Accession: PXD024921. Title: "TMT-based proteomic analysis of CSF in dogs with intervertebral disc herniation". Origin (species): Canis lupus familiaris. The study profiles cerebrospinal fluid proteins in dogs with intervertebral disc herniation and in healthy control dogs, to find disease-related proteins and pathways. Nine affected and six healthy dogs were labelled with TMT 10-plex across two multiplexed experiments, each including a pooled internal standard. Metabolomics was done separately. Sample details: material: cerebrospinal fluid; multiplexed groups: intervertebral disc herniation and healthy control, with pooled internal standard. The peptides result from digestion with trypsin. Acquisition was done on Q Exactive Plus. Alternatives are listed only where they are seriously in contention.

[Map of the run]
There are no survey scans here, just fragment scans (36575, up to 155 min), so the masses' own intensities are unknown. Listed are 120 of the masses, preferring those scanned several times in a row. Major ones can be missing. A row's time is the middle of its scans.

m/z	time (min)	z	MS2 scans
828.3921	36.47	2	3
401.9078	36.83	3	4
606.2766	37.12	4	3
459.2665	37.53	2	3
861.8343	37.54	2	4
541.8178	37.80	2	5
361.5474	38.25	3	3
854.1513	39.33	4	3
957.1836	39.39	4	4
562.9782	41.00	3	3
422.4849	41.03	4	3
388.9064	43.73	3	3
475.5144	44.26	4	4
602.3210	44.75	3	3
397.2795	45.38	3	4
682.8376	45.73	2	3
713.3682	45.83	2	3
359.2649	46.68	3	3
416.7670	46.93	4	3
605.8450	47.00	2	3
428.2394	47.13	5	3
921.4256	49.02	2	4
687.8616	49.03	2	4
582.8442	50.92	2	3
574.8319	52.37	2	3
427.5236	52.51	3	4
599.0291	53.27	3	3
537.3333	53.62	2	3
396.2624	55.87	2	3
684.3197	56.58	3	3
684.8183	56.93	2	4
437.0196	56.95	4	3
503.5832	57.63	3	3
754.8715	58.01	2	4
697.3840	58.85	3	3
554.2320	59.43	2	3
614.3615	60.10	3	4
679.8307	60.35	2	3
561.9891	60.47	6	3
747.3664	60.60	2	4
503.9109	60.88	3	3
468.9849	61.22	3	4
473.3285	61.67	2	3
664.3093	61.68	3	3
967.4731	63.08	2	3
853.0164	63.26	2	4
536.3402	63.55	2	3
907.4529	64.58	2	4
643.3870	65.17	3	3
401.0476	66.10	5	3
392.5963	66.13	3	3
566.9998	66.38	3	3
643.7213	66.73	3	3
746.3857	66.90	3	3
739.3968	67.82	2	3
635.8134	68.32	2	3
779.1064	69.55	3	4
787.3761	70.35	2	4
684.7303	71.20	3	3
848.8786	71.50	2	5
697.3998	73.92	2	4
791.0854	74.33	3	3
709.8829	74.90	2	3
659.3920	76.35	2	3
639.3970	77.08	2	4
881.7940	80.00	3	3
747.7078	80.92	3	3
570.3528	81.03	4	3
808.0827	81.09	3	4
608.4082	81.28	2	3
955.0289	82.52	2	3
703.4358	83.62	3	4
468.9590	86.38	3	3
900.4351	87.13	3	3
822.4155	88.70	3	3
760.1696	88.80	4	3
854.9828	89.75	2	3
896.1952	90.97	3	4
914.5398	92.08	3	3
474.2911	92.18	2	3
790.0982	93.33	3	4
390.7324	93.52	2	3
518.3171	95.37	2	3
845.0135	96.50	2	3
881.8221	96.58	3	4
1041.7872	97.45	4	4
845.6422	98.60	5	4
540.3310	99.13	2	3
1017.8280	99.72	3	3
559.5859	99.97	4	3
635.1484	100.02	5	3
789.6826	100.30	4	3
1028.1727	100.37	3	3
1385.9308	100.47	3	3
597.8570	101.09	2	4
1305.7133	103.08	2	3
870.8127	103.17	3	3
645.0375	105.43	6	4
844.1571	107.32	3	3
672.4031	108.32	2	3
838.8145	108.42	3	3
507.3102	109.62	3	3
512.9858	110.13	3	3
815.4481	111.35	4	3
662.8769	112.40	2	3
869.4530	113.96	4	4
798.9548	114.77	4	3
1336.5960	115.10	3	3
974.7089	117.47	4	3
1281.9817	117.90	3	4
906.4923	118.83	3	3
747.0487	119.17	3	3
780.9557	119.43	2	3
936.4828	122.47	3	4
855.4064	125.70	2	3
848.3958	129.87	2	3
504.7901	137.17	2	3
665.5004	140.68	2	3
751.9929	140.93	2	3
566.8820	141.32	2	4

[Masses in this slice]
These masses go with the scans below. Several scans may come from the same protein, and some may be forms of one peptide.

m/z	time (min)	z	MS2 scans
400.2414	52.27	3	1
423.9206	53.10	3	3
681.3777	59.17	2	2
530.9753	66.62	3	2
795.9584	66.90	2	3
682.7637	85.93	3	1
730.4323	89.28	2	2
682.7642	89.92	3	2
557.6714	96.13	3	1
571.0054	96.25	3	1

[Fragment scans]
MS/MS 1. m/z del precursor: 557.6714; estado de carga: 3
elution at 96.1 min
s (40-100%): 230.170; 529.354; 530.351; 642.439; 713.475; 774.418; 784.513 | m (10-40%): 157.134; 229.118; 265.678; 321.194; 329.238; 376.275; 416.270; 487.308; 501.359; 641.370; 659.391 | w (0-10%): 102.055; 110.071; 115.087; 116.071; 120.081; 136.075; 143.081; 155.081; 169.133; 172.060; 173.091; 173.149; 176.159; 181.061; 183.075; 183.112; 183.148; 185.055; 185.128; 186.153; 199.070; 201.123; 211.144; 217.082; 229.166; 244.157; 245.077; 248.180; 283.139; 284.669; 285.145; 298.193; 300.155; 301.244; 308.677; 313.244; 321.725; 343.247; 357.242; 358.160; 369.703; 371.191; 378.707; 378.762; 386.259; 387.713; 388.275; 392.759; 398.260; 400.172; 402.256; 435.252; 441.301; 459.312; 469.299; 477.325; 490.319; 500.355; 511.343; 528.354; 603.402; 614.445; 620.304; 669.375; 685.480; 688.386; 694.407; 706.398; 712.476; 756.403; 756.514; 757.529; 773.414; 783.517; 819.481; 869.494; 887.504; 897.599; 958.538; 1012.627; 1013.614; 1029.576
Leading candidate: (+229.16)-VSLLAAIDEAT(-18.01)K(+229.16)
Confidence: 90%
From: Apolipoprotein A-I (APOA1, P02648)
Peak annotations: 102.055 (immonium E), 115.087 (int. AA-CO), 143.081 (int. AA), 155.081 (int. AT(-18.01)), 157.134 (int. LA-CO), 183.112 (int. SL-H2O), 185.128 (int. LA), 201.123 (int. SL), 217.082 (int. DE-CO), 229.118 (int. ID), 230.170 (whole tag), 245.077 (int. DE), 265.678 (y3++), 300.155 (int. AID), 301.244 (a1+), 321.194 (y4-H2O++), 329.238 (b1+), 358.160 (int. IDE), 371.191 (int. AAID), 376.275 (y1+), 378.707 (y5-H2O++), 387.713 (y5++), 388.275 (a2+), 398.260 (b2-H2O+), 416.270 (b2+), 435.252 (y6-H2O++), 441.301 (y2-H2O+), 459.312 (y2+), 501.359 (a3+), 511.343 (b3-H2O+), 529.354 (b3+), 530.351 (y3+), 614.445 (a4+), 642.439 (b4+), 659.391 (y4+), 685.480 (a5+), 713.475 (b5+), 756.403 (y5-H2O+), 756.514 (a6+), 774.418 (y5+), 784.513 (b6+), 869.494 (y6-H2O+), 887.504 (y6+), 897.599 (b7+), 958.538 (y7+), 1012.627 (b8+), 1029.576 (y8+)

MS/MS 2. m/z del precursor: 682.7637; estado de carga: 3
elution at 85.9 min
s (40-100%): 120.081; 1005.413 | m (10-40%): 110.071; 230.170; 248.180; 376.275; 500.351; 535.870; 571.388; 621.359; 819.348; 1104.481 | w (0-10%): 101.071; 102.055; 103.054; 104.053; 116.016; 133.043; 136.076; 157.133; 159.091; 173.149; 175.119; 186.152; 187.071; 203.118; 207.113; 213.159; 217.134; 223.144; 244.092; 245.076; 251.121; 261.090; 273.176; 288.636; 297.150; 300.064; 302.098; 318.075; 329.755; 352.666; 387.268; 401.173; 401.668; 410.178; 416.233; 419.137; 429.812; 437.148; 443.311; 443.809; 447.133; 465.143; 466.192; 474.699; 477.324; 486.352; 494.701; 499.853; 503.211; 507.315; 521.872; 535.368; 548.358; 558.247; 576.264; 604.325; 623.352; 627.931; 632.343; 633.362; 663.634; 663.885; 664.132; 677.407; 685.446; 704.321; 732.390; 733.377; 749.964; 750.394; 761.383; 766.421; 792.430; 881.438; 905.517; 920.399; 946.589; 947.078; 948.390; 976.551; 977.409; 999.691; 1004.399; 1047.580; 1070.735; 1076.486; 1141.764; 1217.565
Leading candidate: (+229.16)-K(+229.16)VSLLAAIDEATK(+229.16)
Confidence: 99%
From: Apolipoprotein A-I (APOA1, P02648)
Peak annotations: 102.055 (immonium E), 230.170 (whole tag), 376.275 (y1+), 387.268 (b3++), 443.809 (b4++), 477.324 (y2+), 500.351 (b5++), 535.870 (b6++), 548.358 (y3+), 571.388 (b7++), 627.931 (b8++), 677.407 (y4+), 685.446 (b9++), 749.964 (b10++), 792.430 (y5+), 905.517 (y6+), 976.551 (y7+), 999.691 (b5+), 1047.580 (y8+), 1070.735 (b6+), 1141.764 (b7+)

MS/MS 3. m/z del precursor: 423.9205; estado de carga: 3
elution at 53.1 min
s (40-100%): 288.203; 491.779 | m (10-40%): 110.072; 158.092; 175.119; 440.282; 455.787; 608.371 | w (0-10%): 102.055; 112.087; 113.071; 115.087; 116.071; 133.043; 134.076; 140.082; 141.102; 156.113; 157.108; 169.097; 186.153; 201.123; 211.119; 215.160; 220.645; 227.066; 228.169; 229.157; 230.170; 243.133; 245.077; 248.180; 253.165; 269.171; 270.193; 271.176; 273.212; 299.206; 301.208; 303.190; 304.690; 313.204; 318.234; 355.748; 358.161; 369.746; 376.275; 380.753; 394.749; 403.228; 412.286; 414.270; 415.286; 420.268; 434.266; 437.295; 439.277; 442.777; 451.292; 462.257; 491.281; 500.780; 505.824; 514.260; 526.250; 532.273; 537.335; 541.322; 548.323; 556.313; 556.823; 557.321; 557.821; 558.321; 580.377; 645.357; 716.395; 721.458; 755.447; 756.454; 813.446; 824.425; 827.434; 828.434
Leading candidate: (+229.16)-ARPALEDLR
Confidence: 99%
From: Apolipoprotein A-I (APOA1, P02648)
Peak annotations: 102.055 (immonium E), 112.087 (immonium R-NH3), 141.102 (int. PA-CO), 157.108 (y1-H2O+), 158.092 (y1-NH3+), 169.097 (int. PA), 175.119 (y1+), 220.645 (b2-NH3++), 227.066 (int. ED-H2O), 229.157 (b2++), 230.170 (whole tag), 243.133 (int. LE), 245.077 (int. ED), 269.171 (b3-NH3++), 270.193 (y2-H2O+), 271.176 (y2-NH3+), 273.212 (a1+), 288.203 (y2+), 301.208 (b1+), 304.690 (b4-NH3++), 313.204 (b4++), 358.161 (int. LED), 369.746 (b5++), 403.228 (y3+), 434.266 (b6++), 440.282 (b2-NH3+), 491.779 (b7++), 514.260 (y4-H2O+), 526.250 (int. PALED), 532.273 (y4+), 537.335 (b3-NH3+), 548.323 (b8++), 608.371 (b4-NH3+), 645.357 (y5+), 716.395 (y6+), 721.458 (b5-NH3+), 813.446 (y7+)

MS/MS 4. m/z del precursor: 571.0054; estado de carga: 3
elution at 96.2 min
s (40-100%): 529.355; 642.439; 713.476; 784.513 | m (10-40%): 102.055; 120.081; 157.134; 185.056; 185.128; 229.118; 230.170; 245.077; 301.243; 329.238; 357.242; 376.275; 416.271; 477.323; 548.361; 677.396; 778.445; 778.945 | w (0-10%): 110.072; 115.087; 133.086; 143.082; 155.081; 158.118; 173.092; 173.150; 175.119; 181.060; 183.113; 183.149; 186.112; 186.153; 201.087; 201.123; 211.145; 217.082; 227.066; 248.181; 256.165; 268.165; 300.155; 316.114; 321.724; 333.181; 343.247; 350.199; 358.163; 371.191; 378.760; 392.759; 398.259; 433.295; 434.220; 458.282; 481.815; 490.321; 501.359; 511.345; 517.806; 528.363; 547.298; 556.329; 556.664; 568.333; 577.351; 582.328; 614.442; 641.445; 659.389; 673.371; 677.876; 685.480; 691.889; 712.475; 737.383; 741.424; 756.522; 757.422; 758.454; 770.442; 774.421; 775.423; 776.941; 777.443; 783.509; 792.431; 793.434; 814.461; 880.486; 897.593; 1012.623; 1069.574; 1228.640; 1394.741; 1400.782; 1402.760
Leading candidate: unknown

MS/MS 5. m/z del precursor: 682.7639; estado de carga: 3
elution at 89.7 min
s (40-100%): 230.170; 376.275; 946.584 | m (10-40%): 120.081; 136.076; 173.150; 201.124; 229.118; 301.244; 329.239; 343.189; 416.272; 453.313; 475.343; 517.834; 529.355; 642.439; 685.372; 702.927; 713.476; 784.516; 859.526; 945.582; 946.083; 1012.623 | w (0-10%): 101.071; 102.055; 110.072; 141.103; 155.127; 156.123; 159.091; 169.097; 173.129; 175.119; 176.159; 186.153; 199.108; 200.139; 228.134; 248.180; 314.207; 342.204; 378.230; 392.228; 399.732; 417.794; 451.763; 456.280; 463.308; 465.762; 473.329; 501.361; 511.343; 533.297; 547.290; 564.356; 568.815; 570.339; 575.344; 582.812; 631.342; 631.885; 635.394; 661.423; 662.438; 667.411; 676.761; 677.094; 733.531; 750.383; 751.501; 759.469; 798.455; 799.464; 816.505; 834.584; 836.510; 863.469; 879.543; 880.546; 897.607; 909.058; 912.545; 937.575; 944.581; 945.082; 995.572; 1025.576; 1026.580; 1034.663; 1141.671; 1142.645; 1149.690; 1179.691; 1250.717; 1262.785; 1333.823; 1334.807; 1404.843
Relative to scan 1, the neutral mass is about 375.28 Da heavier. Recurring here: that scan's b2+, b3+, b4+, b5+, b6+, b7+, b8+ and y1+. Moved by the same mass, divided by the ion's charge: scan 1's y2+ to 834.584 (y3+ here), y3++ to 453.313 (y4++ here), y4+ to 1034.663 (y5+ here), y5+ to 1149.690 (y6+ here), y5++ to 575.344 (y6++ here).
Leading candidate: (+229.16)-VSLLAAIDEATK(+229.16)K(+229.16)
Confidence: 99%
From: Apolipoprotein A-I (APOA1, P02648)
Peak annotations: 102.055 (immonium E), 230.170 (whole tag), 301.244 (a1+), 314.207 (int. SLL), 329.239 (b1+), 376.275 (y1+), 416.272 (b2+), 417.794 (y3++), 453.313 (y4++), 501.361 (a3+), 511.343 (b3-H2O+), 517.834 (y5++), 529.355 (b3+), 575.344 (y6++), 631.885 (y7++), 642.439 (b4+), 667.411 (y8++), 676.761 (prec-H2O+++), 677.094 (prec-NH3+++), 702.927 (y9++), 713.476 (b5+), 733.531 (y2+), 759.469 (y10++), 784.516 (b6+), 834.584 (y3+), 859.526 (y12++), 897.607 (b7+), 1012.623 (b8+), 1034.663 (y5+), 1141.671 (b9+), 1149.690 (y6+), 1262.785 (y7+), 1333.823 (y8+), 1404.843 (y9+)

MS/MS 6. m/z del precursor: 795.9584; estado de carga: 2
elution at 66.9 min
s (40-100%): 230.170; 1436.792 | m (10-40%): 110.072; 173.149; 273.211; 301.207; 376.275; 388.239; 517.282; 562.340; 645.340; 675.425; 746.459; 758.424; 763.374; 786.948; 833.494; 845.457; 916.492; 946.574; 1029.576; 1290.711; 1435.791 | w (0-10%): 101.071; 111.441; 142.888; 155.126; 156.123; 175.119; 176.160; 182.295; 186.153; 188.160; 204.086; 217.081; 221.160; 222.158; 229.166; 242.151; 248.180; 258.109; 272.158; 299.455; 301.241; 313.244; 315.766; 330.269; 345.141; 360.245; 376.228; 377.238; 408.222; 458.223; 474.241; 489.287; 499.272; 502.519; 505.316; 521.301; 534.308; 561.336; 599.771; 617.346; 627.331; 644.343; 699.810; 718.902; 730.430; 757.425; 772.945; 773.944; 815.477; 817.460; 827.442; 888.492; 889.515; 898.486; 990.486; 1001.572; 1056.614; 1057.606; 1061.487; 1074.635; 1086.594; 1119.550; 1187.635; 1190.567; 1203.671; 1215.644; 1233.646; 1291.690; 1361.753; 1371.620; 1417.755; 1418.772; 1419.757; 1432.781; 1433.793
Leading candidate: (+229.16)-ASEQLSALGEK(+229.16)
Confidence: 99%
From: Apolipoprotein A-I (APOA1, P02648)
Peak annotations: 101.071 (immonium Q), 217.081 (int. SE), 230.170 (whole tag), 242.151 (int. QL), 258.109 (int. EQ), 272.158 (int. LSA), 273.211 (a1+), 301.207 (b1+), 345.141 (int. SEQ), 360.245 (a2+), 376.275 (y1+), 388.239 (b2+), 458.223 (int. SEQL), 489.287 (a3+), 499.272 (b3-H2O+), 505.316 (y2+), 517.282 (b3+), 562.340 (y3+), 617.346 (a4+), 627.331 (b4-H2O+), 645.340 (b4+), 675.425 (y4+), 730.430 (a5+), 746.459 (y5+), 758.424 (b5+), 786.948 (prec-H2O++), 815.477 (y6-H2O+), 817.460 (a6+), 827.442 (b6-H2O+), 833.494 (y6+), 845.457 (b6+), 898.486 (b7-H2O+), 916.492 (b7+), 946.574 (y7+), 1029.576 (b8+), 1057.606 (y8-NH3+), 1074.635 (y8+), 1086.594 (b9+), 1203.671 (y9+), 1215.644 (b10+), 1290.711 (y10+)

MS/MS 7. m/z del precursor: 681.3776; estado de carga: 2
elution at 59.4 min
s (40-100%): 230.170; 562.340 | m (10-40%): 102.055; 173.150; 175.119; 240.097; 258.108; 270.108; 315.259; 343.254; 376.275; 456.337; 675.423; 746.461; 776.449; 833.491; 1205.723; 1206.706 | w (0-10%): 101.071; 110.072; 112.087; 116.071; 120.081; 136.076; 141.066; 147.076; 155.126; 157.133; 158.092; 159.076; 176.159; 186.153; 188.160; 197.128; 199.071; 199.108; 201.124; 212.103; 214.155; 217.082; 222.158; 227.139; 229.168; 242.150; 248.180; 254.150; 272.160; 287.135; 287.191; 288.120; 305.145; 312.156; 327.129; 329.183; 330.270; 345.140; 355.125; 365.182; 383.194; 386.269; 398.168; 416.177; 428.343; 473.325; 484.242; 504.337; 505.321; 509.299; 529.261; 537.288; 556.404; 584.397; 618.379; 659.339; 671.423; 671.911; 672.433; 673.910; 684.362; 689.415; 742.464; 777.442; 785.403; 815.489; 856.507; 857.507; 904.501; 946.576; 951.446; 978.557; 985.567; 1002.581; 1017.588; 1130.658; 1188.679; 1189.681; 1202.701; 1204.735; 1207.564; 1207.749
Relative to scan 6, the neutral mass is about 229.16 Da lighter. Recurring here: that scan's y1+, y2+, y3+, y4+, y5+, y6+ and y7+. Shifted by that mass: that scan's b2+ to 159.076, b3+ to 288.120, b4+ to 416.177, b5+ to 529.261.
Leading candidate: ASEQLSALGEK(+229.16)
Confidence: 99%
From: Apolipoprotein A-I (APOA1, P02648)
Peak annotations: 101.071 (immonium Q), 102.055 (immonium E), 141.066 (b2-H2O+), 159.076 (b2+), 230.170 (whole tag), 242.150 (int. ALG), 254.150 (int. LSA-H2O), 270.108 (b3-H2O+), 272.160 (int. LSA), 288.120 (b3+), 327.129 (int. SEQ-H2O), 329.183 (int. QLS), 345.140 (int. SEQ), 376.275 (y1+), 398.168 (b4-H2O+), 416.177 (b4+), 505.321 (y2+), 529.261 (b5+), 562.340 (y3+), 675.423 (y4+), 746.461 (y5+), 815.489 (y6-H2O+), 833.491 (y6+), 946.576 (y7+)

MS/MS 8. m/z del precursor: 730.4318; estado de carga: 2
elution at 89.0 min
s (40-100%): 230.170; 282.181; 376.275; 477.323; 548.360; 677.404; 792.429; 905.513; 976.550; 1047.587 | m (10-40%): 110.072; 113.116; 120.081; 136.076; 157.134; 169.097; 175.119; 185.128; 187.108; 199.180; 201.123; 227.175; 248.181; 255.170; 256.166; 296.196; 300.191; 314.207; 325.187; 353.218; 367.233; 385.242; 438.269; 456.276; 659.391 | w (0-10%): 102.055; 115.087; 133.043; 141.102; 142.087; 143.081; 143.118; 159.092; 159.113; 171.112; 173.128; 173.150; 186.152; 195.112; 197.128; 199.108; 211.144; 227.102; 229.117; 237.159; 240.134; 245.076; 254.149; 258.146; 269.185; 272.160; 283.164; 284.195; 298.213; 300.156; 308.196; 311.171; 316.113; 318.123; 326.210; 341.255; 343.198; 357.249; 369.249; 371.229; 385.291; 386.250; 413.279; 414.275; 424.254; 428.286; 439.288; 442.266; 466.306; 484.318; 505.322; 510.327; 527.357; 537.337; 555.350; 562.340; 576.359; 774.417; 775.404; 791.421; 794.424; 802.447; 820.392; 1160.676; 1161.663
Relative to scan 2, the neutral mass is about 586.42 Da lighter. Shared peaks include scan 2's y1+, y2+, y3+, y4+, y5+, y6+, y7+ and y8+. Moved by the same mass: that scan's b5+ to 413.279 (b4+ here), b6+ to 484.318 (b5+ here), b7+ to 555.350 (b6+ here).
Leading candidate: VSLLAAIDEATK(+229.16)
Confidence: 99%
From: Apolipoprotein A-I (APOA1, P02648)
Peak annotations: 102.055 (immonium E), 115.087 (int. AA-CO), 143.081 (int. AA), 157.134 (int. LA-CO), 159.113 (a2+), 169.097 (b2-H2O+), 173.128 (int. SL-CO), 185.128 (int. LA), 187.108 (b2+), 199.180 (int. LL-CO), 201.123 (int. SL), 227.175 (int. LL), 229.117 (int. ID), 230.170 (whole tag), 245.076 (int. DE), 256.166 (int. LAA), 282.181 (b3-H2O+), 296.196 (int. SLL-H2O), 298.213 (int. LLA), 300.156 (int. AID), 300.191 (b3+), 314.207 (int. SLL), 316.113 (int. DEA), 369.249 (int. LLAA), 376.275 (y1+), 385.242 (int. SLLA), 413.279 (b4+), 466.306 (b5-H2O+), 477.323 (y2+), 484.318 (b5+), 527.357 (a6+), 537.337 (b6-H2O+), 548.360 (y3+), 555.350 (b6+), 659.391 (y4-H2O+), 677.404 (y4+), 774.417 (y5-H2O+), 775.404 (y5-NH3+), 792.429 (y5+), 905.513 (y6+), 976.550 (y7+), 1047.587 (y8+), 1160.676 (y9+)

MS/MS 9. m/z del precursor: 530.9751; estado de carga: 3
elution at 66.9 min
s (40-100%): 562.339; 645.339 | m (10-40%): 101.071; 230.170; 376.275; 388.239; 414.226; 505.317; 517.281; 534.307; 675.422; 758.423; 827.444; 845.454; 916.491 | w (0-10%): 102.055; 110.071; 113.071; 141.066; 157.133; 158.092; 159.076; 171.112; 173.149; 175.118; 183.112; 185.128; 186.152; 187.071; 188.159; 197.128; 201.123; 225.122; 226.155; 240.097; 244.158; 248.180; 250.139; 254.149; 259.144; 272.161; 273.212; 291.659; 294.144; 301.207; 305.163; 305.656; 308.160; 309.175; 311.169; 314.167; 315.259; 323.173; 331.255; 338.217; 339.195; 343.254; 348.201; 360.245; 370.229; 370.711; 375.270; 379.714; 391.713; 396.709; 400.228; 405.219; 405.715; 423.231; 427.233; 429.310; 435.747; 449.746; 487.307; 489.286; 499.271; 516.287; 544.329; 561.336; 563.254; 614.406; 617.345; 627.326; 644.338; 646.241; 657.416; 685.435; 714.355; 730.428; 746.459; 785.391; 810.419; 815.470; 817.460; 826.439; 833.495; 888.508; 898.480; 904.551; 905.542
Same neutral mass as scan 6, at another charge and at about the same time. The peaks in common include that scan's b6+, b7+, y1+, y2+, y3+, y4+, y5+ and y6+.
Leading candidate: (+229.16)-ASEQLSALGEK(+229.16)
Confidence: 99%
From: Apolipoprotein A-I (APOA1, P02648)
Peak annotations: 101.071 (immonium Q), 102.055 (immonium E), 141.066 (int. SA-H2O), 157.133 (int. AL-CO), 159.076 (int. SA), 171.112 (int. LG), 183.112 (int. LS-H2O), 185.128 (int. AL), 187.071 (int. GE), 201.123 (int. LS), 230.170 (whole tag), 244.158 (y2-H2O++), 254.149 (int. LSA-H2O), 272.161 (int. LSA), 273.212 (a1+), 301.207 (b1+), 338.217 (y4++), 360.245 (a2+), 370.229 (b2-H2O+), 376.275 (y1+), 388.239 (b2+), 487.307 (y2-H2O+), 489.286 (a3+), 499.271 (b3-H2O+), 505.317 (y2+), 517.281 (b3+), 544.329 (y3-H2O+), 562.339 (y3+), 617.345 (a4+), 627.326 (b4-H2O+), 645.339 (b4+), 657.416 (y4-H2O+), 675.422 (y4+), 730.428 (a5+), 746.459 (y5+), 758.423 (b5+), 817.460 (a6+), 827.444 (b6-H2O+), 833.495 (y6+), 845.454 (b6+), 898.480 (b7-H2O+), 916.491 (b7+)

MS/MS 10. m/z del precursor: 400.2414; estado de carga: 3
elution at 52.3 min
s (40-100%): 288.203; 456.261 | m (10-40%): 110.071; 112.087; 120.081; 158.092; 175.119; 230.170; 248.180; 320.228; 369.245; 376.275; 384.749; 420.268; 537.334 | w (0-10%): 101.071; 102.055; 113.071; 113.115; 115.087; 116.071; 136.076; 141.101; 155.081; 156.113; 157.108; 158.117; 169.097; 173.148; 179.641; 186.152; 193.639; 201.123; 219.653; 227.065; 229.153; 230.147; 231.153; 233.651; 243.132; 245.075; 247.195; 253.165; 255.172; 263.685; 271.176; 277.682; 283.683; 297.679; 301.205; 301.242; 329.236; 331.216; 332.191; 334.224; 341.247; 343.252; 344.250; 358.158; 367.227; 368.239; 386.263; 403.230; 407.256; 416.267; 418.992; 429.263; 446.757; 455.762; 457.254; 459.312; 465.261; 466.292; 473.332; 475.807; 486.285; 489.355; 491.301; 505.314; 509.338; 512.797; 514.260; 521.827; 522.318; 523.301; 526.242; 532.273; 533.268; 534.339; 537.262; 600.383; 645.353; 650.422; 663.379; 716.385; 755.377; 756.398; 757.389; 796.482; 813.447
Compared with scan 3, the neutral mass is about 71.04 Da lighter. Recurring here: scan 3's y1+, y2+, y3+, y4+, y5+, y6+ and y7+. Shifted by that mass, divided by the ion's charge: scan 3's b2++ to 193.639 (b1++ here), b4++ to 277.682 (b3++ here), b5++ to 334.224 (b4++ here), b7++ to 456.261 (b6++ here), b8++ to 512.797 (b7++ here).
Leading candidate: (+229.16)-RPALEDLR
Confidence: 99%
From: Apolipoprotein A-I (APOA1, P02648)
Peak annotations: 102.055 (immonium E), 112.087 (immonium R-NH3), 141.101 (int. PA-CO), 157.108 (y1-H2O+), 158.092 (y1-NH3+), 169.097 (int. PA), 175.119 (y1+), 193.639 (b1++), 227.065 (int. ED-H2O), 230.170 (whole tag), 233.651 (b2-NH3++), 243.132 (int. LE), 245.075 (int. ED), 271.176 (y2-NH3+), 277.682 (b3++), 288.203 (y2+), 334.224 (b4++), 358.158 (int. LED), 403.230 (y3+), 456.261 (b6++), 466.292 (b2-NH3+), 512.797 (b7++), 514.260 (y4-H2O+), 532.273 (y4+), 537.334 (b3-NH3+), 645.353 (y5+), 650.422 (b4-NH3+), 716.385 (y6+), 796.482 (b5+), 813.447 (y7+)

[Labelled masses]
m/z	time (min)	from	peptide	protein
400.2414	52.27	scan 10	(+229.16)-RPALEDLR	APOA1
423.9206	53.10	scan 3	(+229.16)-ARPALEDLR	APOA1
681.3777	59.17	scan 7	ASEQLSALGEK(+229.16)	APOA1
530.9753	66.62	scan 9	(+229.16)-ASEQLSALGEK(+229.16)	APOA1
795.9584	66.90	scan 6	(+229.16)-ASEQLSALGEK(+229.16)	APOA1
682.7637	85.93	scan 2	(+229.16)-K(+229.16)VSLLAAIDEATK(+229.16)	APOA1
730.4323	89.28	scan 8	VSLLAAIDEATK(+229.16)	APOA1
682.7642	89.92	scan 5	(+229.16)-VSLLAAIDEATK(+229.16)K(+229.16)	APOA1
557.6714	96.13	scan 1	(+229.16)-VSLLAAIDEAT(-18.01)K(+229.16)	APOA1
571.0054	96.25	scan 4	unlabelled	-

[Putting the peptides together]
- Scans 1, 2, 3, 5, 6, 7, 8, 9 and 10: 6 peptides of Apolipoprotein A-I (APOA1, P02648). These scans cover residues 219-238 and 249-262 of its 266 residues.